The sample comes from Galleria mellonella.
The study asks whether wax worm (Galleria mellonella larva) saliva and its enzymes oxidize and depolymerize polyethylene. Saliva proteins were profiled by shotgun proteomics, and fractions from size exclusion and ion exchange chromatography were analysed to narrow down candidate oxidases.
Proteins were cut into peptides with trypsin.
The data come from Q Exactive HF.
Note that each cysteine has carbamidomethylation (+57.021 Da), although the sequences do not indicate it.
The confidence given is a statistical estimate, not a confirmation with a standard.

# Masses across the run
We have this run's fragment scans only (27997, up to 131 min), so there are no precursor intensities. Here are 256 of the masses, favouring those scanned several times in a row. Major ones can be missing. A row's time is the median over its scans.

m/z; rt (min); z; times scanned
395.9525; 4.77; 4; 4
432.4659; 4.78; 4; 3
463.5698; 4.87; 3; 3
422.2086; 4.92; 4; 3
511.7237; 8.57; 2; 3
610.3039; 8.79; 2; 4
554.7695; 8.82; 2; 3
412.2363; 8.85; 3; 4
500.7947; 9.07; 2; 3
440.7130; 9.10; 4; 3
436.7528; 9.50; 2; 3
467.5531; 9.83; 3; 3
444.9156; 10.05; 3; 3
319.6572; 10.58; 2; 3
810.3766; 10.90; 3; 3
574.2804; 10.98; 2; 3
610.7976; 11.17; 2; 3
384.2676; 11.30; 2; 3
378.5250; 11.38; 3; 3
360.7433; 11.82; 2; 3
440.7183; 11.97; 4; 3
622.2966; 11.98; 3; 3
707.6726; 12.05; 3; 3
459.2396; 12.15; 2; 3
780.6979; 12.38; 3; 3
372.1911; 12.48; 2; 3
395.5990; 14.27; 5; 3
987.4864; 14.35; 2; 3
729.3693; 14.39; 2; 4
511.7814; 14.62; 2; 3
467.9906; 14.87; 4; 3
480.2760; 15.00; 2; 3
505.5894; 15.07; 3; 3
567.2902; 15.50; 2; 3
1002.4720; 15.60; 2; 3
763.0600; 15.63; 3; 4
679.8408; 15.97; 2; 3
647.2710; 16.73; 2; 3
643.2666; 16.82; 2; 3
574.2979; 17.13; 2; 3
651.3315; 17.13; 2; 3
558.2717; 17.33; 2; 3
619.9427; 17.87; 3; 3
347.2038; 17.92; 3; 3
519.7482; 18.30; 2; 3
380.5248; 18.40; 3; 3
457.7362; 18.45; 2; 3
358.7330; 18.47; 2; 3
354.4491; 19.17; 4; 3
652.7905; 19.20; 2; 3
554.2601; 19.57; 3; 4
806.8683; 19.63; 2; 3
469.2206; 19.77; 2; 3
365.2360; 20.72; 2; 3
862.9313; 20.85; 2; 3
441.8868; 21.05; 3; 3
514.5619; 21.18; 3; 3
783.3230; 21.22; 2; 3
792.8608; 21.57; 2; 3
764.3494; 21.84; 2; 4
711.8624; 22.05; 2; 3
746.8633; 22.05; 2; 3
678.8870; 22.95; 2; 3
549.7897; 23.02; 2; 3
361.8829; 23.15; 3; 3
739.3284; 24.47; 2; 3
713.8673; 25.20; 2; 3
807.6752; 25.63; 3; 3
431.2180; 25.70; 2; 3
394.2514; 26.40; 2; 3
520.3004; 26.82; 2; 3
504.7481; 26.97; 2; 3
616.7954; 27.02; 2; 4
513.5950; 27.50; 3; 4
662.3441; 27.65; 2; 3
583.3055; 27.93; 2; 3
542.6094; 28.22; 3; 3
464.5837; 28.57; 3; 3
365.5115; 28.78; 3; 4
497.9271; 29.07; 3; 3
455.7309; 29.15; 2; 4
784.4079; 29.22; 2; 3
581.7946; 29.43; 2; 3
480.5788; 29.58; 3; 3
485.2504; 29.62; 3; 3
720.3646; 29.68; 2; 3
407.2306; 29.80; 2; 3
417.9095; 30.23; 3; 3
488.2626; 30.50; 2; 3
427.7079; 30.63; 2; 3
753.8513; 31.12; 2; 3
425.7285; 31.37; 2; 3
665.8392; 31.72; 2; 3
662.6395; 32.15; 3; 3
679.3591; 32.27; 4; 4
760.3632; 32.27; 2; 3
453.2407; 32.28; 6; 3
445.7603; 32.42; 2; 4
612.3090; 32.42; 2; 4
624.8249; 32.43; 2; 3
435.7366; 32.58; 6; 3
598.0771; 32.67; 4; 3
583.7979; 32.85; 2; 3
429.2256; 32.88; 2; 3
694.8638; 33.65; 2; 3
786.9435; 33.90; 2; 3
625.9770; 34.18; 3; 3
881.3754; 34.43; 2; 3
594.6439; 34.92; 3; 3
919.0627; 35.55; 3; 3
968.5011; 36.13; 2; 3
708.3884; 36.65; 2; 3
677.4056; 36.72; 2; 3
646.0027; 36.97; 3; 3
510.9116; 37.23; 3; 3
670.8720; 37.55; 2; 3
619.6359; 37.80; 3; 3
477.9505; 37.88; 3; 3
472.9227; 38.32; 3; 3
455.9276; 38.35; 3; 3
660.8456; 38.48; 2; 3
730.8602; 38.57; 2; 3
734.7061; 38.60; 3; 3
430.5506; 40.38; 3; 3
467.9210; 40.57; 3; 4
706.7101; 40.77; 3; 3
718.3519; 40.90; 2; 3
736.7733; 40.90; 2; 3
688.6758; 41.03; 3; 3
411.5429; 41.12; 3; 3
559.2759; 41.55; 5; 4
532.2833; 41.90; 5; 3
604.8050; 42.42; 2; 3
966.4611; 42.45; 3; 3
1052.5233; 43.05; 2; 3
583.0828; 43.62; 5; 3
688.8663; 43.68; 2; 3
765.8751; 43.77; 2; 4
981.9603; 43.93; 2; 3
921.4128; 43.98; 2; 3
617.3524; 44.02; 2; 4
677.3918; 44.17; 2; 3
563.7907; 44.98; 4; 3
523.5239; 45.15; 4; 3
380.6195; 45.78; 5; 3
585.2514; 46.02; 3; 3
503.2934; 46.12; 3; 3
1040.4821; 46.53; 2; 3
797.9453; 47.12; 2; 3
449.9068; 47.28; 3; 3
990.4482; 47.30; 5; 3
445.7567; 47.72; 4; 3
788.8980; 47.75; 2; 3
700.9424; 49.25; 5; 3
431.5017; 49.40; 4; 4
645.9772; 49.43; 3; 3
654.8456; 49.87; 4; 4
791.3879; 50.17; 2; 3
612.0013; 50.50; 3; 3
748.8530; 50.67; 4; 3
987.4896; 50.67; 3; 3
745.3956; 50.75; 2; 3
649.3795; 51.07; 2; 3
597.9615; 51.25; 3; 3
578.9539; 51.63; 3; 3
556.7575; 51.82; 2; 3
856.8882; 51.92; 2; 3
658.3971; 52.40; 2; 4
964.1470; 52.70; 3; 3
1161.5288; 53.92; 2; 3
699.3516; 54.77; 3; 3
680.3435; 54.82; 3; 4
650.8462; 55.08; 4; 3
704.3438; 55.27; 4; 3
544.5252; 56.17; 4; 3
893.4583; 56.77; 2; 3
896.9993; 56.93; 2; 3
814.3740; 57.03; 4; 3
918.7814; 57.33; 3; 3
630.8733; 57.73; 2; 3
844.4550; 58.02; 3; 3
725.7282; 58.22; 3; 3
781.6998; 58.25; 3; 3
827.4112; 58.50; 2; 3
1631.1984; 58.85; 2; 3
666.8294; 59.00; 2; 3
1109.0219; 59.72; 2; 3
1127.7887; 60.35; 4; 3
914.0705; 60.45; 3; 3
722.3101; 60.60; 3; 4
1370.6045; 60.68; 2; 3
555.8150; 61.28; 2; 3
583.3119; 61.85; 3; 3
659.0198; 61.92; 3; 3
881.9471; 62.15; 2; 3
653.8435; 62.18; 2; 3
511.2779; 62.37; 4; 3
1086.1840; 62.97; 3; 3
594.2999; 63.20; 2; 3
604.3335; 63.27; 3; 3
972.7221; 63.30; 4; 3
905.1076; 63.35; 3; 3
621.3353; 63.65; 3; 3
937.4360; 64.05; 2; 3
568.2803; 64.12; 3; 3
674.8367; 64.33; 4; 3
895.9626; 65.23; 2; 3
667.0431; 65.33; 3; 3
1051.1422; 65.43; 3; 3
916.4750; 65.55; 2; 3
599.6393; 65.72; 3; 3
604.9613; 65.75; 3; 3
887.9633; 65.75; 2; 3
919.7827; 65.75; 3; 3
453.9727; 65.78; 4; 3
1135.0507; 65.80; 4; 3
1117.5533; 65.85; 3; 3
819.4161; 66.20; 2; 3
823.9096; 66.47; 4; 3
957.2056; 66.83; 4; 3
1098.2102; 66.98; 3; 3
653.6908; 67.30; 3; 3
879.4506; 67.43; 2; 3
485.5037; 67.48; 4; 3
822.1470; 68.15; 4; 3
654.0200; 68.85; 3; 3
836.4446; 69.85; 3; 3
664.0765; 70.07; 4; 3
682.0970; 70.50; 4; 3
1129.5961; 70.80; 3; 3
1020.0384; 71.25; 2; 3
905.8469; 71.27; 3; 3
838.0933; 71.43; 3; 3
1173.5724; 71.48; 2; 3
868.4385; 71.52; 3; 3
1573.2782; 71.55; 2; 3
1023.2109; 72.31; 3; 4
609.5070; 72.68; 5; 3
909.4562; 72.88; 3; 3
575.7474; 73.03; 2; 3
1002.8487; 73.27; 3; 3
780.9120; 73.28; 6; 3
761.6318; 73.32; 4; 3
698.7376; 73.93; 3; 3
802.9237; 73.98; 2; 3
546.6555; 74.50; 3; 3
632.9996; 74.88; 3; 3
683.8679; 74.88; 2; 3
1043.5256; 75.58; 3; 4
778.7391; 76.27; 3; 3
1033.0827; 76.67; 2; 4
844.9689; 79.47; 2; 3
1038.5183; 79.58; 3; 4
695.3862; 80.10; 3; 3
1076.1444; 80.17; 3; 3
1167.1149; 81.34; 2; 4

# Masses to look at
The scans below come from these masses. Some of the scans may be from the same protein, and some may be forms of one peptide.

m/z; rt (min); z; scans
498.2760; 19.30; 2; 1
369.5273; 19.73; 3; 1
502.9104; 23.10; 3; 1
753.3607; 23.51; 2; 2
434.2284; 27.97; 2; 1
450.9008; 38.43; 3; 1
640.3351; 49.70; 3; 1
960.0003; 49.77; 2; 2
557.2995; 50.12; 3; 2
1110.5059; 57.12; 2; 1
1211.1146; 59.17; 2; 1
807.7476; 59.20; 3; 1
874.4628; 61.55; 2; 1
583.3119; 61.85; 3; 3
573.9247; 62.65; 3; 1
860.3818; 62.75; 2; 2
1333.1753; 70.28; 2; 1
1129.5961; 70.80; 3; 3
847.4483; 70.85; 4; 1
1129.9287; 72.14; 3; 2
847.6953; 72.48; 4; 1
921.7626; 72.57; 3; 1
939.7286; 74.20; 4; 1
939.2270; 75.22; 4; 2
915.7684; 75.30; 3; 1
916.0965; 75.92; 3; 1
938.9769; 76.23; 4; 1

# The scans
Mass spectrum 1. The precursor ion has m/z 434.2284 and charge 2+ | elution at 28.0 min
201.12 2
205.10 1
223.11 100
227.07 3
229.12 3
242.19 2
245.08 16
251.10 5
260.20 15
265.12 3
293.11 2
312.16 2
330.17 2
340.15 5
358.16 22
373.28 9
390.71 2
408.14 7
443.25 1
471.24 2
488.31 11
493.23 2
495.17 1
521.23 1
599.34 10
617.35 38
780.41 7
What it could be: {"SYEDLLK": "confident, 99%"}
Source protein: Endoribonuclease CG2145-like (LOC113518102, A0A6J1WSG1)
Identified fragments:
ion	m/z
a2	223.11
y5	617.35
EDL internal	358.16
ED internal	245.08
y2	260.20
y4	488.31
y5-18	599.34
y3	373.28
y6	780.41
YED internal	408.14
b2	251.10
EDL-18 internal	340.15
YE-28 internal	265.12
ED-18 internal	227.07
DL internal	229.12
DL-28 internal	201.12
y2-18	242.19
YE internal	293.11
y6^2+	390.71
YEDL internal	521.23
b4	495.17

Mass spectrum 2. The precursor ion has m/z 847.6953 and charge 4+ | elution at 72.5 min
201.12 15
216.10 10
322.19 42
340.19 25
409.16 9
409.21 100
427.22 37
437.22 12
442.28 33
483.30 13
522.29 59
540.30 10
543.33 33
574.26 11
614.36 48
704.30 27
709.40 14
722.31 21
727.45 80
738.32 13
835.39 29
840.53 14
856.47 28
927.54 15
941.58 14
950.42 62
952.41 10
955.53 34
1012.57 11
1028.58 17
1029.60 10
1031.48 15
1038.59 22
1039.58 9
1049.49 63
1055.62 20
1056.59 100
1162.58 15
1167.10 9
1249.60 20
What it could be: {"NVIRPEFVTPN(+0.98)EESEQTTFINTILATGPIR": "possible, 50%", "NVIRPEFVTPNEESEQTTFINTILATGPIR via the M+1 peak": "unlikely, 25%", "NVIRPEFVTPNEESEQ(+0.98)TTFINTILATGPIR": "unlikely, 15%"}
Source protein: Endoribonuclease CG2145-like (LOC113518102, A0A6J1WSG1)
Identified fragments (top candidate):
ion	m/z
b9	1056.59
y7	727.45
y6	614.36
b8	955.53
y4	442.28
y5	543.33
b7	856.47
y10	1055.62
VT internal	201.12
a8	927.54
y8	840.53
b6	709.40
y9	941.58
b4	483.30
NT internal	216.10

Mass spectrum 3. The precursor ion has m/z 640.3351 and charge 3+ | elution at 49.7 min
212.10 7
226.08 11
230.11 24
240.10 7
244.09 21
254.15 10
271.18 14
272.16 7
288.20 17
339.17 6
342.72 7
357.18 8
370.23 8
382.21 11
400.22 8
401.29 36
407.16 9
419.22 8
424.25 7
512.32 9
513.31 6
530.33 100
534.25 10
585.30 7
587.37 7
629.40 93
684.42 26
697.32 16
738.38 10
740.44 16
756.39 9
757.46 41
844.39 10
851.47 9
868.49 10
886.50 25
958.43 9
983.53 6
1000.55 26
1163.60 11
What it could be: {"GLTQLNEYNEQVELLR": "confident, 99%"}
Source protein: Endoribonuclease CG2145-like (LOC113518102, A0A6J1WSG1)
Identified fragments:
ion	m/z
y4	530.33
y5	629.40
y6	757.46
y3	401.29
y8	1000.55
y7	886.50
TQ internal	230.11
NE internal	244.09
y2	288.20
y6-17	740.44
y2-17	271.18
y9	1163.60
b4-18	382.21
NE-18 internal	226.08
b7-18	738.38
b3-18	254.15
y7-18	868.49
NEY internal	407.16
y4-18	512.32
b7	756.39
y6-18^2+	370.23
LNE internal	357.18
b4	400.22
b3	272.16
TQ-18 internal	212.10
b5	513.31
LNE-18 internal	339.17
y8-17	983.53

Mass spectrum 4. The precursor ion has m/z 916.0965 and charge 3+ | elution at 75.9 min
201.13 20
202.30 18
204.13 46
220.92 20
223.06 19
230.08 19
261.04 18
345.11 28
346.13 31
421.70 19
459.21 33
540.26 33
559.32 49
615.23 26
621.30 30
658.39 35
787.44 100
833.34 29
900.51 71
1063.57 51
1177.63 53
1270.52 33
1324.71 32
What it could be: {"LSEEMFN(+0.98)GDVNNAFNYIEVNLQGK": "likely, 65%", "LSEEMFNGDVN(+0.98)NAFNYIEVNLQGK": "unlikely, 15%", "LSEEMFNGDVNN(+0.98)AFNYIEVNLQGK": "unlikely, 10%"}
Source protein: Endoribonuclease CG2145-like (LOC113518102, A0A6J1WSG1)
Identified fragments (top candidate):
ion	m/z
y7	787.44
y8	900.51
y10	1177.63
y9	1063.57
y5	559.32
y2	204.13
y6	658.39
b4	459.21
y11	1324.71
SEE internal	346.13
b2	201.13

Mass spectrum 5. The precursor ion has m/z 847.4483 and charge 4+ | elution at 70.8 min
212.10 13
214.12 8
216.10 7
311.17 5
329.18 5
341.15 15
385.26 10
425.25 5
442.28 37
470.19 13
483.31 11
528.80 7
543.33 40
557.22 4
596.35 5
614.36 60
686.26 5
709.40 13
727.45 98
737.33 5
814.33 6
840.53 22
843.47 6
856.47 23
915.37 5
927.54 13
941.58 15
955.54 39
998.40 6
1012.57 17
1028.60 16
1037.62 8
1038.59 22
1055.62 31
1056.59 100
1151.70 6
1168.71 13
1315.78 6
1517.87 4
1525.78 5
What it could be: {"NVIRPEFVTPNEESEQTTFINTILATGPIR": "confident, 99%"}
Source protein: Endoribonuclease CG2145-like (LOC113518102, A0A6J1WSG1)
Identified fragments:
ion	m/z
b9	1056.59
y7	727.45
y6	614.36
y5	543.33
b8	955.54
y4	442.28
y10	1055.62
b7	856.47
y8	840.53
y9	941.58
PNE internal	341.15
b6	709.40
a8	927.54
PN internal	212.10
PNEE internal	470.19
y11	1168.71
b4	483.31
y3	385.26
y10-18	1037.62
b2	214.12
b9^2+	528.80
NT internal	216.10
y12	1315.78
PNEESE internal	686.26
y4-17	425.25
INT-18 internal	311.17
INT internal	329.18
b13	1525.78
y6-18	596.35
PNEES internal	557.22
y14	1517.87

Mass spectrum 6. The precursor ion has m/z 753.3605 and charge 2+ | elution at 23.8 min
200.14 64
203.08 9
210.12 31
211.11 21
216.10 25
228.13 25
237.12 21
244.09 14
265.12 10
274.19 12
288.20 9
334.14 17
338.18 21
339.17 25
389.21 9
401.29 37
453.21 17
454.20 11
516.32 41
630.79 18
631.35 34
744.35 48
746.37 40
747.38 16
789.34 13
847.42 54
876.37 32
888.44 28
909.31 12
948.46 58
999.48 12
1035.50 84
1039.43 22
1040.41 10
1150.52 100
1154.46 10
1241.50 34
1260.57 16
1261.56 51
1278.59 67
What it could be: {"QVQDSTTDDDLLR": "confident, 99%"}
Source protein: Endoribonuclease CG2145-like (LOC113518102, A0A6J1WSG1)
Identified fragments:
ion	m/z
y10	1150.52
y9	1035.50
y11	1278.59
a2	200.14
y8	948.46
y7	847.42
y11-17	1261.56
parent-18^2+	744.35
y4	516.32
y6	746.37
y3	401.29
y5	631.35
b2-18	210.12
b3-17	339.17
QD-28 internal	216.10
b2	228.13
b2-17	211.11
b3-18	338.18
y11-18^2+	630.79
b4-18	453.21
y11-18	1260.57
QD internal	244.09
y2	288.20

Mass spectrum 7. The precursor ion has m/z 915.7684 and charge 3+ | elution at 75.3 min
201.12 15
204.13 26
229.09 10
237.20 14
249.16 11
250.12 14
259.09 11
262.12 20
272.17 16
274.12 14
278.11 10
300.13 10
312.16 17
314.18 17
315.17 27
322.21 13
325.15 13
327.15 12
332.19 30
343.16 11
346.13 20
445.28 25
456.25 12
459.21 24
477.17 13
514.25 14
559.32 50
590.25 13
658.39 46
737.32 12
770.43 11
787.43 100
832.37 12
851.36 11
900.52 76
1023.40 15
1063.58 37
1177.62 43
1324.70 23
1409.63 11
What it could be: {"LSEEMFNGDVNNAFNYIEVNLQGK": "confident, 99%"}
Source protein: Endoribonuclease CG2145-like (LOC113518102, A0A6J1WSG1)
Identified fragments:
ion	m/z
y7	787.43
y8	900.52
y5	559.32
y6	658.39
y10	1177.62
y9	1063.58
y3	332.19
y3-17	315.17
y2	204.13
y4	445.28
b4	459.21
y11	1324.70
SEE internal	346.13
FN internal	262.12
y3-18	314.18
b3-18	312.16
b2	201.12
NY-28 internal	250.12
SEEM internal	477.17
b5	590.25
EVN-18 internal	325.15
IEVN internal	456.25
b6	737.32
EVN internal	343.16
EE internal	259.09
b7	851.36
NY internal	278.11
NNA internal	300.13
NN internal	229.09

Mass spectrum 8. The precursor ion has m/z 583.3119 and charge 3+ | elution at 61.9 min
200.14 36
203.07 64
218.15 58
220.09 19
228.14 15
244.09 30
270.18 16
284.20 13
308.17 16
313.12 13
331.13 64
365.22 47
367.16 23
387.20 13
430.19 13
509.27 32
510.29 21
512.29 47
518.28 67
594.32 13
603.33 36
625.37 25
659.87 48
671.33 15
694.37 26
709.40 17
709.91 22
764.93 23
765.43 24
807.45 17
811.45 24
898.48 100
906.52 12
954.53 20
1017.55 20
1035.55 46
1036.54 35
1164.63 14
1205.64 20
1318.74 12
What it could be: {"SDQVLGLHSWLFFAK": "confident, 99%"}
Source protein: Endoribonuclease CG2145-like (LOC113518102, A0A6J1WSG1)
Identified fragments:
ion	m/z
y7	898.48
y8^2+	518.28
b2	203.07
b3	331.13
y2	218.15
y11^2+	659.87
y3	365.22
y4	512.29
y8	1035.55
y2-18	200.14
y10^2+	603.33
y8-18^2+	509.27
DQ internal	244.09
y5	625.37
y6	811.45
y13-17^2+ iso1	765.43
y13-17^2+	764.93
y12^2+ iso1	709.91
y10	1205.64
y12^2+	709.40
GLH internal	308.17
VLG internal	270.18
QV internal	228.14
LGL internal	284.20
SWL internal	387.20
b3-18	313.12
y10-18^2+	594.32
b4	430.19
y11	1318.74

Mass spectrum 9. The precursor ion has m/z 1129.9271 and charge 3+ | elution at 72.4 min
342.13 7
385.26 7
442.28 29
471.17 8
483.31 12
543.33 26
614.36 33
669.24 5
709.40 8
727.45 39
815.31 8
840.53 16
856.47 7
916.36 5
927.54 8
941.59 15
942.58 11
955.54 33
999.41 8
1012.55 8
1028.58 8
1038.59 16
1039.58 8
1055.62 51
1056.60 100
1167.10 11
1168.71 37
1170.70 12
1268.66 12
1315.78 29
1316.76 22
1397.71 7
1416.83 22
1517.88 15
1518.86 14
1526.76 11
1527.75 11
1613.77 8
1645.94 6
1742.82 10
Against scan 5, the neutral mass is about 1.00 Da heavier. Shared peaks include scan 5's y5, y6, y7, y8, y10, y11, y12 and y14. Shifted by that mass: scan 5's b13 to 1526.76.
What it could be: {"NVIRPEFVTPN(+0.98)EESEQTTFINTILATGPIR": "confident, 98%"}
Source protein: Endoribonuclease CG2145-like (LOC113518102, A0A6J1WSG1)
Identified fragments:
ion	m/z
b9	1056.60
y10	1055.62
y7	727.45
y11	1168.71
y6	614.36
b8	955.54
y4	442.28
y12	1315.78
y5	543.33
y13	1416.83
y8	840.53
y14	1517.88
b4	483.31
b11	1268.66
b13 iso1	1527.75
b13	1526.76
b15	1742.82
PN(+0.98)EE internal	471.17
b6	709.40
b12	1397.71
b7	856.47
PN(+0.98)E internal	342.13
y3	385.26
y15	1645.94

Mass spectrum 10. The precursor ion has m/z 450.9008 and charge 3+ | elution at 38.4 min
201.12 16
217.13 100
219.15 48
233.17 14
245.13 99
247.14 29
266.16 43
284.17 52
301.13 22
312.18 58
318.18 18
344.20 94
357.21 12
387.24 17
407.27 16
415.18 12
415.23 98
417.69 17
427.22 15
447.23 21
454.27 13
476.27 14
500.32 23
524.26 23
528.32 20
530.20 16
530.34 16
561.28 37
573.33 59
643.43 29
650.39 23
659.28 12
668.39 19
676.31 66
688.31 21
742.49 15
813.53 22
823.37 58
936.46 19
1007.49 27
What it could be: {"PFVALFDNYHK": "confident, 99%"}
Source protein: Endoribonuclease CG2145-like (LOC113518102, A0A6J1WSG1)
Identified fragments:
ion	m/z
a2	217.13
b2	245.13
b4	415.23
b3	344.20
y5	676.31
y6	823.37
y2	284.17
FV-28 internal	219.15
y2-18	266.16
y4	561.28
FV internal	247.14
y8	1007.49
a5	500.32
YH internal	301.13
y3	447.23
b5	528.32
y7	936.46
FVA internal	318.18
a4	387.24
DNYH internal	530.20
y5-17	659.28

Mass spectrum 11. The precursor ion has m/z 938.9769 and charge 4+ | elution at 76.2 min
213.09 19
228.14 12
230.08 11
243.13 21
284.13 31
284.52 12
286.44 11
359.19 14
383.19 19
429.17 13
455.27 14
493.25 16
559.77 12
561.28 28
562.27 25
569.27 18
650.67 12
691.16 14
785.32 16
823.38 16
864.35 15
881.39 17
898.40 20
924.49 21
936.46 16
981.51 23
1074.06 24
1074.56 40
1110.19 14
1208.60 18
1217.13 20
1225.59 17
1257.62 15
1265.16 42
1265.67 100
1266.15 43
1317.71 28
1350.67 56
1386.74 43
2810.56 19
Against scan 10, this peptide measures about 2402.20 Da heavier. The peaks in common include that scan's y4, y6 and y7.
What it could be: {"NDQAQNNLLNVPDAVWNGPTIKPFVALFDNYHK": "probable, 90%"}
Source protein: Endoribonuclease CG2145-like (LOC113518102, A0A6J1WSG1)
Identified fragments:
ion	m/z
y22^2+ iso1	1265.67
y11	1350.67
y22^2+	1265.16
y18^2+ iso1	1074.56
PDA internal	284.13
y4	561.28
y18^2+	1074.06
b8	898.40
VPDA internal	383.19
b8-17	881.39
y6	823.38
b7	785.32
y7	936.46
b4	429.17
b2	230.08

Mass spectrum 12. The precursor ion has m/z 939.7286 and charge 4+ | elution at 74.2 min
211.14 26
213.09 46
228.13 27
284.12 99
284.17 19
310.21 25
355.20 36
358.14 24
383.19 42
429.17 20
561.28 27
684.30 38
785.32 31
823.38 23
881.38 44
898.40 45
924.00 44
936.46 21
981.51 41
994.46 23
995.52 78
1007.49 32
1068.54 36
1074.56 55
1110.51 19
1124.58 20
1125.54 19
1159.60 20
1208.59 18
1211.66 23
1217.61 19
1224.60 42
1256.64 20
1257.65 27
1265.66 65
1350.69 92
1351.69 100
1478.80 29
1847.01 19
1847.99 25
What it could be: {"NDQAQNNLLNVPDAVWN(+0.98)GPTIKPFVALFDNYHK via the M+2 peak": "probable, 90%"}
Source protein: Endoribonuclease CG2145-like (LOC113518102, A0A6J1WSG1)
Identified fragments:
ion	m/z
y11 iso1	1351.69
PDA internal	284.12
y11	1350.69
y22^2+	1265.66
y18^2+	1074.56
PD internal	213.09
b8	898.40
y16^2+	924.00
b8-17	881.38
b11	1224.60
VPDA internal	383.19
y17^2+	981.51
PDAVWN(+0.98) internal	684.30
y8	1007.49
b7	785.32
y12	1478.80
NL internal	228.13
y4	561.28
b3	358.14
y6	823.38
b9-17	994.46
y7	936.46
y20^2+	1159.60
b4	429.17
y22-18^2+	1256.64
b10	1125.54
y2	284.17
y16	1847.01
y21-17^2+	1208.59

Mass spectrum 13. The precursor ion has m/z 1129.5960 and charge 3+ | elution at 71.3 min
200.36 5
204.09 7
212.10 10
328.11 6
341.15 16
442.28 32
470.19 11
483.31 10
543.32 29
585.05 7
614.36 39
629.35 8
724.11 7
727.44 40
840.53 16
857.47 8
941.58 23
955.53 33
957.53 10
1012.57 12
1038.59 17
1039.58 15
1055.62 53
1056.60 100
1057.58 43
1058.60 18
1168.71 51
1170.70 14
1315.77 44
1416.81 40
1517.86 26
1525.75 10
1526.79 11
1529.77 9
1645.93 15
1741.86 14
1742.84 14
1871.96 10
The same neutral mass as scan 5, in a different charge state and at about the same time. The peaks in common include that scan's y6, y7, y8, y9, y10, y11, y12 and y14.
What it could be: {"NVIRPEFVTPNEESEQTTFINTILATGPIR": "confident, 99%"}
Source protein: Endoribonuclease CG2145-like (LOC113518102, A0A6J1WSG1)
Identified fragments:
ion	m/z
b9	1056.60
y10	1055.62
y11	1168.71
y12	1315.77
y13	1416.81
y7	727.44
y6	614.36
b8	955.53
y4	442.28
y5	543.32
y14	1517.86
y9	941.58
y10-17	1038.59
y8	840.53
PNE internal	341.15
y15	1645.93
b15	1741.86
PNEE internal	470.19
b4	483.31
b13	1525.75
PN internal	212.10

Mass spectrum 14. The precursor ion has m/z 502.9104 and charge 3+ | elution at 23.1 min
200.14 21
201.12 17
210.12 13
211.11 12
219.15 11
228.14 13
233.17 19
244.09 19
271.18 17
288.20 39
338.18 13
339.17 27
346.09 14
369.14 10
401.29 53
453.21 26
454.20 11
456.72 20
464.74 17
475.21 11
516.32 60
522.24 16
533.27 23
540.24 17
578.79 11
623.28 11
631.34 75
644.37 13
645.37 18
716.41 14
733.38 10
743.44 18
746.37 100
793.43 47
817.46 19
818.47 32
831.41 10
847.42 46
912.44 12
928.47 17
What it could be: {"QVQDSTTDDDLLR via the M+1 peak": "confident, 99%"}
Source protein: Endoribonuclease CG2145-like (LOC113518102, A0A6J1WSG1)
Identified fragments:
ion	m/z
y6	746.37
y5	631.34
y4	516.32
y3	401.29
y7	847.42
y2	288.20
b3-17	339.17
b4-18	453.21
a2	200.14
QD internal	244.09
y2-17	271.18
b5-18	540.24
DDD internal	346.09
b3-18	338.18
b2-18	210.12
b2	228.14
b2-17	211.11

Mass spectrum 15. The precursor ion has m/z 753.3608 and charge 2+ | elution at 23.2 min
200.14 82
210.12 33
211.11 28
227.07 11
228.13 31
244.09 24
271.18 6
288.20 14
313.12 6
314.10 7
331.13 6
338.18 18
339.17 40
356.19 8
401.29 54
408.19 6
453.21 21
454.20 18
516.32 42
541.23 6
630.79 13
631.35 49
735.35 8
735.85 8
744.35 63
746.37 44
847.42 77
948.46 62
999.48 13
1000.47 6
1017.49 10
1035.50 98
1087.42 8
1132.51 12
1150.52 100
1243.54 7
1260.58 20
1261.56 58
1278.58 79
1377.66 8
Same precursor as scan 6. Shared peaks include scan 6's y3, y4, y6, y7, y8, y9, y10 and y11.
What it could be: {"QVQDSTTDDDLLR": "confident, 99%"}
Source protein: Endoribonuclease CG2145-like (LOC113518102, A0A6J1WSG1)
Identified fragments:
ion	m/z
y10	1150.52
y9	1035.50
a2	200.14
y11	1278.58
y7	847.42
parent-18^2+	744.35
y8	948.46
y11-17	1261.56
y3	401.29
y6	746.37
y4	516.32
b3-17	339.17
b2-18	210.12
b2	228.13
b2-17	211.11
QD internal	244.09
b4-18	453.21
y11-18	1260.58
b4-17	454.20
b3-18	338.18
y2	288.20
y11-18^2+	630.79
y10-18	1132.51
y9-18	1017.49
b10-18	1087.42
b3	356.19
y12	1377.66
QDS-18 internal	313.12
y2-17	271.18
b5-17	541.23
QDS internal	331.13

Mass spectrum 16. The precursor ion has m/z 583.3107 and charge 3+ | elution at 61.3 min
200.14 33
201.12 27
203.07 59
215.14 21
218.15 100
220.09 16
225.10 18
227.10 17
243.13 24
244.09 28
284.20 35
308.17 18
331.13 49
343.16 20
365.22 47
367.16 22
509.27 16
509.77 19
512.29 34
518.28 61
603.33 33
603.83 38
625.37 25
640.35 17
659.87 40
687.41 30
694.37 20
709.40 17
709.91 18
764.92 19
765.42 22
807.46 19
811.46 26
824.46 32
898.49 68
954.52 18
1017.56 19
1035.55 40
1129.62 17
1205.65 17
The same precursor as scan 8. Recurring here: that scan's y6, y7, y8, y8^2+, y10, y10^2+, y11^2+ and y12^2+.
What it could be: {"SDQVLGLHSWLFFAK": "confident, 99%"}
Source protein: Endoribonuclease CG2145-like (LOC113518102, A0A6J1WSG1)
Identified fragments:
ion	m/z
y2	218.15
y7	898.49
y8^2+	518.28
b2	203.07
b3	331.13
y3	365.22
y8	1035.55
y11^2+	659.87
y10^2+ iso1	603.83
LGL internal	284.20
y4	512.29
y2-18	200.14
y10^2+	603.33
DQ internal	244.09
y2-17	201.12
y6	811.46
y5	625.37
y13-17^2+ iso1	765.42
DQV internal	343.16
y8-18^2+ iso1	509.77
y13-17^2+	764.92
y12^2+ iso1	709.91
GLH internal	308.17
HS internal	225.10
y10	1205.65
y12^2+	709.40
y8-18^2+	509.27

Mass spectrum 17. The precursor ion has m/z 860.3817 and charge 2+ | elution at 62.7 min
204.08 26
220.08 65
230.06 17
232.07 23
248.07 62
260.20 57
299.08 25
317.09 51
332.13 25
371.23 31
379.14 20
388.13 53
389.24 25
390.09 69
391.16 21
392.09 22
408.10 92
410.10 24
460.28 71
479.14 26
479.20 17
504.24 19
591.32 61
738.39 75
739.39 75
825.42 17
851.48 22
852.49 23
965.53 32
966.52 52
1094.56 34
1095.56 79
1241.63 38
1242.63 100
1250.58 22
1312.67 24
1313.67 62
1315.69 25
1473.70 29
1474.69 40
What it could be: {"CSCAFENIFMAELK": "confident, 99%"}
Source protein: Endoribonuclease CG2145-like (LOC113518102, A0A6J1WSG1)
Identified fragments:
ion	m/z
b3	408.10
y6	738.39
y4	460.28
b3-18	390.09
a2	220.08
b2	248.07
y5	591.32
y2	260.20
y10	1241.63
y9	1094.56
y3-18	371.23
CA-28 internal	204.08
b4	479.14
y3	389.24
MAE internal	332.13
y11	1312.67
CA internal	232.07
y7	851.48
FEN internal	391.16
CAF internal	379.14
FENI internal	504.24
b2-18	230.06
FMAE internal	479.20

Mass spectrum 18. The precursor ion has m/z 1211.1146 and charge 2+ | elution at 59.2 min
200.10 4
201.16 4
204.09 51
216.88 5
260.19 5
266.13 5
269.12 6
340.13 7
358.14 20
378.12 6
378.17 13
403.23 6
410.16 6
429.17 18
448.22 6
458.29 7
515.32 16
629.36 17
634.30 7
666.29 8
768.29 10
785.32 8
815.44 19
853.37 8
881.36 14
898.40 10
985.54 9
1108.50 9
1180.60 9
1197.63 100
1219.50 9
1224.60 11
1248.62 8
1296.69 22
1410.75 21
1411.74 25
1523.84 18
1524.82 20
Compared with scan 11, this peptide measures about 1331.66 Da lighter. Recurring here: that scan's b4, b7 and b8.
What it could be: {"NDQAQNNLLNVPDAVWNGPTIK": "confident, 99%"}
Source protein: Endoribonuclease CG2145-like (LOC113518102, A0A6J1WSG1)
Identified fragments:
ion	m/z
y11	1197.63
y13 iso1	1411.74
y12	1296.69
y13	1410.75
b3	358.14
y7	815.44
y14	1523.84
b4	429.17
y6	629.36
y5	515.32
b11	1224.60
b7-17	768.29
b8	898.40
y9	985.54
y11-17	1180.60
b10-17	1108.50
b7	785.32
b3-18	340.13
y4	458.29
NGP internal	269.12
QA internal	200.10

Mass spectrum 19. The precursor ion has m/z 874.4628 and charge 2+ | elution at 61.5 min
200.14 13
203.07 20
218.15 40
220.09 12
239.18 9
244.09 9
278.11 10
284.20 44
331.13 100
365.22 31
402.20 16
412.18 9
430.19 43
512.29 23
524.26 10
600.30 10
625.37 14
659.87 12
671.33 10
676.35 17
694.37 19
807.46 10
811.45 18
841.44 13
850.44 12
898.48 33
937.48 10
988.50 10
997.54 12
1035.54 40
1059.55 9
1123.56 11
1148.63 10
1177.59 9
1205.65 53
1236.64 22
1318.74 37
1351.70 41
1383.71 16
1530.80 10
Same neutral mass as scan 16, in a different charge state and at about the same time. The peaks in common include that scan's y3, y4, y5, y6, y7, y8, y10 and y11^2+.
What it could be: {"SDQVLGLHSWLFFAK": "confident, 99%"}
Source protein: Endoribonuclease CG2145-like (LOC113518102, A0A6J1WSG1)
Identified fragments:
ion	m/z
b3	331.13
y10	1205.65
LGL internal	284.20
b4	430.19
y2	218.15
y8	1035.54
y11	1318.74
y7	898.48
y3	365.22
y4	512.29
b11	1236.64
b2	203.07
y6	811.45
b12	1383.71
a4	402.20
y5	625.37
y2-18	200.14
y11^2+	659.87
b8	850.44
b10	1123.56
b6	600.30
LHSW internal	524.26
y9	1148.63
b9	937.48
DQ internal	244.09
b4-18	412.18

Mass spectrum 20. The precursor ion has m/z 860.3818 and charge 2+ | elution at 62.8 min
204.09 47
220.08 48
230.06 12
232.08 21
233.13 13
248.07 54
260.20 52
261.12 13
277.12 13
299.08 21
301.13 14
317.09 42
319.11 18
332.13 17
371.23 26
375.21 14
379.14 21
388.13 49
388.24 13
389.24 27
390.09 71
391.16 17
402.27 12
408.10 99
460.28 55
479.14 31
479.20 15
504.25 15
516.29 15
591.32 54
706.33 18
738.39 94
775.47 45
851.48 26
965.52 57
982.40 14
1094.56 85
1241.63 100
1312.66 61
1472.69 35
The same precursor as scan 17 and at about the same time. Recurring here: that scan's y3, y4, y5, y6, y7, y9, y10 and y11.
What it could be: {"CSCAFENIFMAELK": "confident, 99%"}
Source protein: Endoribonuclease CG2145-like (LOC113518102, A0A6J1WSG1)
Identified fragments:
ion	m/z
y10	1241.63
b3	408.10
y6	738.39
y9	1094.56
b3-18	390.09
y11	1312.66
y8	965.52
y4	460.28
y5	591.32
b2	248.07
y2	260.20
a2	220.08
y12	1472.69
b4	479.14
y3	389.24
y3-18	371.23
y7	851.48
CA internal	232.08
CAF internal	379.14
SCA internal	319.11
MAE internal	332.13
FEN internal	391.16
FENI internal	504.25
FMAE internal	479.20
NIF internal	375.21
FE internal	277.12
b2-18	230.06

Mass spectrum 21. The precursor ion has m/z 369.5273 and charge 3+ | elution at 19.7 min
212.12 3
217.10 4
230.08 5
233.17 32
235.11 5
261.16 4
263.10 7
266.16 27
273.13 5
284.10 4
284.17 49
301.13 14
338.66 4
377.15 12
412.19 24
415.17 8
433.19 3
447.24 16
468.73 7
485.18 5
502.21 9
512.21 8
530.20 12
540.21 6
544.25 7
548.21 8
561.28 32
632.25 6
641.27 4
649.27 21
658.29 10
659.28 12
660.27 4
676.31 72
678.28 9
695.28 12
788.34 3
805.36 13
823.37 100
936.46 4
Compared with scan 10, the neutral mass is about 244.12 Da lighter. Recurring here: that scan's y2, y3, y4, y5, y6 and y7.
What it could be: {"VALFDNYHK": "confident, 99%"}
Source protein: Endoribonuclease CG2145-like (LOC113518102, A0A6J1WSG1)
Identified fragments:
ion	m/z
y6	823.37
y5	676.31
y2	284.17
y4	561.28
LF-28 internal	233.17
y2-18	266.16
y6^2+	412.19
y3	447.24
YH internal	301.13
y6-18	805.36
DNYH internal	530.20
FDN internal	377.15
y5-17	659.28
y5-18	658.29
NYH internal	415.17
FD internal	263.10
y7^2+	468.73
y4-17	544.25
FDNY internal	540.21
FD-28 internal	235.11
YH-28 internal	273.13
DN internal	230.08
LF internal	261.16
y5^2+	338.66
y7	936.46

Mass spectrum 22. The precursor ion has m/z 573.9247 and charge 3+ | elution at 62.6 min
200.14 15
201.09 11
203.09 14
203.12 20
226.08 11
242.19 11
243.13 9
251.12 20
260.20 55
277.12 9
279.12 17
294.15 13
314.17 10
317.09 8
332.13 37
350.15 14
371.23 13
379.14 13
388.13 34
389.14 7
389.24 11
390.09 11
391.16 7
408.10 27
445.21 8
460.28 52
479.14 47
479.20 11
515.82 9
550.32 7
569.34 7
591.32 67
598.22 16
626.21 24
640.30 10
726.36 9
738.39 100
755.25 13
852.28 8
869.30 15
Same neutral mass as scan 20, in a different charge state and at about the same time. Shared peaks include that scan's b3, b4, y2, y3, y4, y5 and y6.
What it could be: {"CSCAFENIFMAELK": "confident, 99%"}
Source protein: Endoribonuclease CG2145-like (LOC113518102, A0A6J1WSG1)
Identified fragments:
ion	m/z
y6	738.39
y5	591.32
y2	260.20
y4	460.28
b4	479.14
MAE internal	332.13
b3	408.10
b5	626.21
FM-28 internal	251.12
FM internal	279.12
a5	598.22
b7	869.30
FMA internal	350.15
MA internal	203.09
CAF internal	379.14
y3-18	371.23
b6	755.25
AE internal	201.09
y2-18	242.19
FMAE internal	479.20
y3	389.24
b3-18	390.09
AEL internal	314.17
FE internal	277.12
EL internal	243.13
MAEL internal	445.21
FEN internal	391.16

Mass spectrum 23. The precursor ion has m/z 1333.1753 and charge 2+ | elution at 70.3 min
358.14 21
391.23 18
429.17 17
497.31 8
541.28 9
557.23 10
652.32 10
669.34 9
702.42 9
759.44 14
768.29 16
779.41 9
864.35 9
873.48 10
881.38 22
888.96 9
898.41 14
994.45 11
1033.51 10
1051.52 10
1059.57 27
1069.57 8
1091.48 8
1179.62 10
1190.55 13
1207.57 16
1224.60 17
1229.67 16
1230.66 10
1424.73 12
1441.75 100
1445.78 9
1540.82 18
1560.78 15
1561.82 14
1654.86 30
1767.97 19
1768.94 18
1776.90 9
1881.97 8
Against scan 18, this peptide measures about 244.12 Da heavier. Shared peaks include that scan's b3, b4, b8 and b11. Shifted by that mass: scan 18's y4 to 702.42 (y6 here), y5 to 759.44 (y7 here), y6 to 873.48 (y8 here), y7 to 1059.57 (y9 here), y9 to 1229.67 (y11 here).
What it could be: {"NDQAQNNLLNVPDAVWNGPTIKPF": "confident, 99%"}
Source protein: Endoribonuclease CG2145-like (LOC113518102, A0A6J1WSG1)
Identified fragments:
ion	m/z
y13	1441.75
y15	1654.86
y9	1059.57
b8-17	881.38
b3	358.14
y3	391.23
y14	1540.82
b11	1224.60
b4	429.17
b7-17	768.29
y11	1229.67
b11-17	1207.57
y7	759.44
b8	898.41
y13-17	1424.73
y8	873.48
b5	557.23
y6	702.42

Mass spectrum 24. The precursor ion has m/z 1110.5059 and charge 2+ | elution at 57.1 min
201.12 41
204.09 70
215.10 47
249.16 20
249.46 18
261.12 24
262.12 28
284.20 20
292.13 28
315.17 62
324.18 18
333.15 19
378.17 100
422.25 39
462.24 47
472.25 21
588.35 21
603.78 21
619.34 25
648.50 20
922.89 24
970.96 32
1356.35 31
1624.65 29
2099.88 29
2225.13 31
What it could be: no peptide assigned

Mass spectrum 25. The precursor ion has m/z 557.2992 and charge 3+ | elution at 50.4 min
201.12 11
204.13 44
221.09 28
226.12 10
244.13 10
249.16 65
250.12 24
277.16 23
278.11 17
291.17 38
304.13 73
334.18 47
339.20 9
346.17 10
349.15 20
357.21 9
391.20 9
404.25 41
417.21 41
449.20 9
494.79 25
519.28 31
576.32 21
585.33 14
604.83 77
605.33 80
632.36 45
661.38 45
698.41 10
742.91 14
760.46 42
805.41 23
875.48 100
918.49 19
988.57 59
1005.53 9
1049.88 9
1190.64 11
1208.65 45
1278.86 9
What it could be: {"ANYLGYIDKLDLSGK": "confident, 99%"}
Source protein: Endoribonuclease CG2145-like (LOC113518102, A0A6J1WSG1)
Identified fragments:
ion	m/z
y8	875.48
y11^2+ iso1	605.33
y11^2+	604.83
YL-28 internal	249.16
y9	988.57
YLG internal	334.18
y6	632.36
y12^2+	661.38
y11	1208.65
y2	204.13
y7	760.46
y4	404.25
y3	291.17
y5	519.28
GY internal	221.09
y9^2+	494.79
NY-28 internal	250.12
YL internal	277.16
b10^2+	576.32
b3	349.15
NY internal	278.11
y13^2+	742.91
LS internal	201.12
y11-18	1190.64
DK internal	244.13
NYL internal	391.20
IDK internal	357.21

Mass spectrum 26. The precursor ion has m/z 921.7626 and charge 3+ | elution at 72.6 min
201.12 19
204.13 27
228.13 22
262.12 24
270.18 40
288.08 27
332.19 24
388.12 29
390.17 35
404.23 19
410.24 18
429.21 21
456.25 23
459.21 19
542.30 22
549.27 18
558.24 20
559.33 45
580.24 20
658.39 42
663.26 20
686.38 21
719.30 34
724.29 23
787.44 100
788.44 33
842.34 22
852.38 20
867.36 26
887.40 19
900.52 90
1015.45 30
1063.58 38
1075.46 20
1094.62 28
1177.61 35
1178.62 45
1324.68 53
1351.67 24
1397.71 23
What it could be: {"LSEEM(+15.99)FNGDVN(+0.98)NAFNYIEVNLQGK via the M+1 peak": "unlikely, 30%", "LSEEM(+15.99)FN(+0.98)GDVNNAFNYIEVNLQGK via the M+1 peak": "unlikely, 20%", "LSEEM(+15.99)FNGDVNN(+0.98)AFNYIEVNLQGK via the M+1 peak": "unlikely, 20%", "LSEEM(+15.99)FNGDVNNAFN(+0.98)YIEVNLQGK via the M+1 peak": "unlikely, 10%"}
Source protein: Endoribonuclease CG2145-like (LOC113518102, A0A6J1WSG1), if the peptide is right
Identified fragments (top candidate):
ion	m/z
y7	787.44
y8	900.52
y11	1324.68
y10 iso1	1178.62
y5	559.33
y6	658.39
y9	1063.58
y10	1177.61
y2	204.13
b7	867.36
FN internal	262.12
y3	332.19
IEVN internal	456.25
NL internal	228.13
b2	201.12
b4	459.21

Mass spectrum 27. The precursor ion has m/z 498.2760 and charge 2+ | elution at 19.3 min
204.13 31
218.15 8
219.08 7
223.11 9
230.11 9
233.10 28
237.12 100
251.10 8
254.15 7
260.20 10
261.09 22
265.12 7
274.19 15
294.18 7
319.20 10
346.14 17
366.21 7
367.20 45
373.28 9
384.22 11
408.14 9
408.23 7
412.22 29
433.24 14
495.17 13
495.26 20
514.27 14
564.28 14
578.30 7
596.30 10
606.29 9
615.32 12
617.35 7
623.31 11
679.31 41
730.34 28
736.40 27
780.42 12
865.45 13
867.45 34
Compared with scan 1, the neutral mass is about 128.10 Da heavier. Recurring here: scan 1's y2, y3, y5 and y6.
What it could be: {"KSYEDLLK": "probable, 90%"}
Source protein: Endoribonuclease CG2145-like (LOC113518102, A0A6J1WSG1)
Identified fragments:
ion	m/z
y7	867.45
y6	780.42
y2	260.20
y3	373.28
y5	617.35
Probable co-eluting peptide: MELQSNFK [z=2] - b2 261.09, y2 294.18, y3 408.23, y4 495.26, y6 736.40, y7 865.45

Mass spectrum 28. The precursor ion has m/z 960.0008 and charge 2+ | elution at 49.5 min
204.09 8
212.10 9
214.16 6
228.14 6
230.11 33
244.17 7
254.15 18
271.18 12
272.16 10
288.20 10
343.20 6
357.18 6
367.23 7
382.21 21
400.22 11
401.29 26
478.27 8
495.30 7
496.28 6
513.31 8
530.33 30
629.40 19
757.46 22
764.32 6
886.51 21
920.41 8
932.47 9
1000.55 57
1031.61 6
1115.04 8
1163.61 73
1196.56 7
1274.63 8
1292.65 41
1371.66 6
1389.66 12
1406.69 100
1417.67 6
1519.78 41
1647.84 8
Same neutral mass as scan 3, in a different charge state and at about the same time. Recurring here: that scan's y2, y3, y4, y5, y6, y7, y8 and y9.
What it could be: {"GLTQLNEYNEQVELLR": "confident, 99%"}
Source protein: Endoribonuclease CG2145-like (LOC113518102, A0A6J1WSG1)
Identified fragments:
ion	m/z
y11	1406.69
y9	1163.61
y8	1000.55
y12	1519.78
y10	1292.65
TQ internal	230.11
y4	530.33
y3	401.29
y6	757.46
y7	886.51
b4-18	382.21
y5	629.40
b3-18	254.15
y2-17	271.18
b12	1389.66
b4	400.22
y2	288.20
b3	272.16
TQ-18 internal	212.10
y10-18	1274.63
b5	513.31
y13	1647.84
a3	244.17
b5-18	495.30
LN internal	228.14
b12-18	1371.66
LTQ internal	343.20
b5-17	496.28
LNE internal	357.18

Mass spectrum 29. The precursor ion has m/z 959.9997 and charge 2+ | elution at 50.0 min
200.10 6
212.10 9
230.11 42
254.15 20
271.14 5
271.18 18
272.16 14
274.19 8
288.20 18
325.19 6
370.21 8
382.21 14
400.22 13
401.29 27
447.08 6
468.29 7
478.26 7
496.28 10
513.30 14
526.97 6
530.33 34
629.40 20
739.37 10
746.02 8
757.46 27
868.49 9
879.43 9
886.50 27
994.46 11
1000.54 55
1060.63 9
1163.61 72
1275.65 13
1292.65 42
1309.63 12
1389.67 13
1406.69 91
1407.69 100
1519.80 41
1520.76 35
Same neutral mass as scan 3, in a different charge state and at about the same time. The peaks in common include that scan's y2, y3, y4, y5, y6, y7, y8 and y9.
What it could be: {"GLTQLNEYNEQVELLR": "confident, 99%"}
Source protein: Endoribonuclease CG2145-like (LOC113518102, A0A6J1WSG1)
Identified fragments:
ion	m/z
y11 iso1	1407.69
y11	1406.69
y9	1163.61
y8	1000.54
TQ internal	230.11
y10	1292.65
y4	530.33
y7	886.50
y6	757.46
y3	401.29
y5	629.40
b3-18	254.15
y2	288.20
y2-17	271.18
b3	272.16
b4-18	382.21
b5	513.30
b4	400.22
b12	1389.67
b5-17	496.28
b7-17	739.37
y7-18	868.49
TQ-18 internal	212.10
Probable co-eluting peptide: AGAVAGALTTIDFGANTDVR [z=2] - b3 200.10, y2 274.19, b5 370.21, y9 994.46, y12 1309.63

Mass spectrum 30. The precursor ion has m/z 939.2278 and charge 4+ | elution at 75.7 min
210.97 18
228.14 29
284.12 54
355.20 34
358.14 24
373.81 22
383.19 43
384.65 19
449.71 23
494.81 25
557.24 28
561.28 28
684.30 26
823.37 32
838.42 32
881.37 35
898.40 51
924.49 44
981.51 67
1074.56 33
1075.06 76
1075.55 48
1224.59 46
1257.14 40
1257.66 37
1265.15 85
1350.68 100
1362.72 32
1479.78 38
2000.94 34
Compared with scan 11, this peptide measures about 1.00 Da heavier. The peaks in common include that scan's b8, y4, y6 and y11. Moved by the same mass, divided by the ion's charge: that scan's y18^2+ to 1074.56.
What it could be: {"NDQAQNNLLNVPDAVWN(+0.98)GPTIKPFVALFDNYHK": "likely, 65%", "NDQAQNNLLNVPDAVWNGPTIKPFVALFDNYHK via the M+1 peak": "unlikely, 20%"}
Source protein: Endoribonuclease CG2145-like (LOC113518102, A0A6J1WSG1)
Identified fragments (top candidate):
ion	m/z
y11	1350.68
y18^2+ iso1	1075.06
y17^2+	981.51
PDA internal	284.12
b8	898.40
b11	1224.59
VPDA internal	383.19
y22-17^2+	1257.14
b8-17	881.37
y18^2+	1074.56
y6	823.37
NL internal	228.14
y4	561.28
b5	557.24
PDAVWN(+0.98) internal	684.30
b3	358.14

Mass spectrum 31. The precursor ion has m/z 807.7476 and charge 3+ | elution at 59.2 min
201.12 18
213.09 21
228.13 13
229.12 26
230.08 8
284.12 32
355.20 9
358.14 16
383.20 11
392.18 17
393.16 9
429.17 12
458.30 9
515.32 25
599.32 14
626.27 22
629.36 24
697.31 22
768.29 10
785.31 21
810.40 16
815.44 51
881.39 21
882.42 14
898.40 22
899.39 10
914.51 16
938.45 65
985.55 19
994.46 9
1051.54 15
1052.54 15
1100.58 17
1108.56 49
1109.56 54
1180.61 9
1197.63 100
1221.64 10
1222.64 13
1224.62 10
Same neutral mass as scan 18, in a different charge state and at about the same time. The peaks in common include that scan's b7, b8, y4, y5, y6, y7, y9 and y11.
What it could be: {"NDQAQNNLLNVPDAVWNGPTIK": "confident, 99%"}
Source protein: Endoribonuclease CG2145-like (LOC113518102, A0A6J1WSG1)
Identified fragments:
ion	m/z
y11	1197.63
y7	815.44
PDA internal	284.12
y5	515.32
y6	629.36
b8	898.40
b7	785.31
PD internal	213.09
y9	985.55
y10	1100.58
y8	914.51
b3	358.14
y11^2+	599.32
NL internal	228.13
b4	429.17
VPDA internal	383.20
b7-17	768.29
b9-17	994.46
y11-17	1180.61
y4	458.30
b2	230.08

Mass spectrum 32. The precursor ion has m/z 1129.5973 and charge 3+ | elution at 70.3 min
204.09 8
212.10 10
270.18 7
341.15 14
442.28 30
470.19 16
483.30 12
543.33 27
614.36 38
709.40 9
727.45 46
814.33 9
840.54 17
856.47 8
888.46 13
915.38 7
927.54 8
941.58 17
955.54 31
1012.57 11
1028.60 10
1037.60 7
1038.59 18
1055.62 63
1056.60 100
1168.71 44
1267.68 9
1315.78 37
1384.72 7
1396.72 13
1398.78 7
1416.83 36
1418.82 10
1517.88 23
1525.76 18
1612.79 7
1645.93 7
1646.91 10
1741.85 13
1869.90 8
The same precursor as scan 13. The peaks in common include that scan's y8, y9, y10, y11, y12, y13, y14 and y15.
What it could be: {"NVIRPEFVTPNEESEQTTFINTILATGPIR": "confident, 99%"}
Source protein: Endoribonuclease CG2145-like (LOC113518102, A0A6J1WSG1)
Identified fragments:
ion	m/z
b9	1056.60
y10	1055.62
y7	727.45
y11	1168.71
y6	614.36
y12	1315.78
y13	1416.83
b8	955.54
y4	442.28
y5	543.33
y14	1517.88
b9-18	1038.59
b13	1525.76
y8	840.54
y9	941.58
PNEE internal	470.19
PNE internal	341.15
b15	1741.85
b12	1396.72
b4	483.30
PN internal	212.10
b6	709.40
b11	1267.68
b16	1869.90
b7	856.47
a8	927.54
y15	1645.93
b14	1612.79
y10-18	1037.60

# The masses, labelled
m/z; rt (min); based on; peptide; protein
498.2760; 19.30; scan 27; KSYEDLLK; Endoribonuclease CG2145-like (A0A6J1WSG1)
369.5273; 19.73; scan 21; VALFDNYHK; Endoribonuclease CG2145-like (A0A6J1WSG1)
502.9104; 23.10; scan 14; QVQDSTTDDDLLR via the M+1 peak; Endoribonuclease CG2145-like (A0A6J1WSG1)
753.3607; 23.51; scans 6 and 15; QVQDSTTDDDLLR; Endoribonuclease CG2145-like (A0A6J1WSG1)
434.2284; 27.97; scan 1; SYEDLLK; Endoribonuclease CG2145-like (A0A6J1WSG1)
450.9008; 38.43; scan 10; PFVALFDNYHK; Endoribonuclease CG2145-like (A0A6J1WSG1)
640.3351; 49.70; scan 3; GLTQLNEYNEQVELLR; Endoribonuclease CG2145-like (A0A6J1WSG1)
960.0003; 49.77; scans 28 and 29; GLTQLNEYNEQVELLR; Endoribonuclease CG2145-like (A0A6J1WSG1)
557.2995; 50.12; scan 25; ANYLGYIDKLDLSGK; Endoribonuclease CG2145-like (A0A6J1WSG1)
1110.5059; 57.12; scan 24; no label; -
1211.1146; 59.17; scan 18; NDQAQNNLLNVPDAVWNGPTIK; Endoribonuclease CG2145-like (A0A6J1WSG1)
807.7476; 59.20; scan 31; NDQAQNNLLNVPDAVWNGPTIK; Endoribonuclease CG2145-like (A0A6J1WSG1)
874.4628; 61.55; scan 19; SDQVLGLHSWLFFAK; Endoribonuclease CG2145-like (A0A6J1WSG1)
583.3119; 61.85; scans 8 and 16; SDQVLGLHSWLFFAK; Endoribonuclease CG2145-like (A0A6J1WSG1)
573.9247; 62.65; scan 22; CSCAFENIFMAELK; Endoribonuclease CG2145-like (A0A6J1WSG1)
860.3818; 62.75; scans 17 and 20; CSCAFENIFMAELK; Endoribonuclease CG2145-like (A0A6J1WSG1)
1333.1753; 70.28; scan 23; NDQAQNNLLNVPDAVWNGPTIKPF; Endoribonuclease CG2145-like (A0A6J1WSG1)
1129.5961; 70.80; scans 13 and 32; NVIRPEFVTPNEESEQTTFINTILATGPIR; Endoribonuclease CG2145-like (A0A6J1WSG1)
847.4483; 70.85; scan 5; NVIRPEFVTPNEESEQTTFINTILATGPIR; Endoribonuclease CG2145-like (A0A6J1WSG1)
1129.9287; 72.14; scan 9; NVIRPEFVTPN(+0.98)EESEQTTFINTILATGPIR; Endoribonuclease CG2145-like (A0A6J1WSG1)
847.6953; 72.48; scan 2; NVIRPEFVTPN(+0.98)EESEQTTFINTILATGPIR (uncertain); Endoribonuclease CG2145-like (A0A6J1WSG1)
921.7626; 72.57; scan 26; LSEEM(+15.99)FNGDVN(+0.98)NAFNYIEVNLQGK via the M+1 peak (only a guess); Endoribonuclease CG2145-like (A0A6J1WSG1), if the peptide is right
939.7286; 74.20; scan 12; NDQAQNNLLNVPDAVWN(+0.98)GPTIKPFVALFDNYHK via the M+2 peak; Endoribonuclease CG2145-like (A0A6J1WSG1)
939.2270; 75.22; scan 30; NDQAQNNLLNVPDAVWN(+0.98)GPTIKPFVALFDNYHK (uncertain); Endoribonuclease CG2145-like (A0A6J1WSG1)
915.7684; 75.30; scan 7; LSEEMFNGDVNNAFNYIEVNLQGK; Endoribonuclease CG2145-like (A0A6J1WSG1)
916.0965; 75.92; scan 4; LSEEMFN(+0.98)GDVNNAFNYIEVNLQGK (uncertain); Endoribonuclease CG2145-like (A0A6J1WSG1)
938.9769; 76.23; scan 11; NDQAQNNLLNVPDAVWNGPTIKPFVALFDNYHK; Endoribonuclease CG2145-like (A0A6J1WSG1)

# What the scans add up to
- Scans 1, 2, 3, 4, 5, 6, 7, 8, 9, 10, 11, 12, 13, 14, 15, 16, 17, 18, 19, 20, 21, 22, 23, 25, 27, 28, 29, 30, 31 and 32: 14 peptides of Endoribonuclease CG2145-like (LOC113518102, A0A6J1WSG1). These scans cover residues 68-112, 119-181, 191-206, 223-251 and 258-272 of its 349 residues. Scan 26 may belong here too.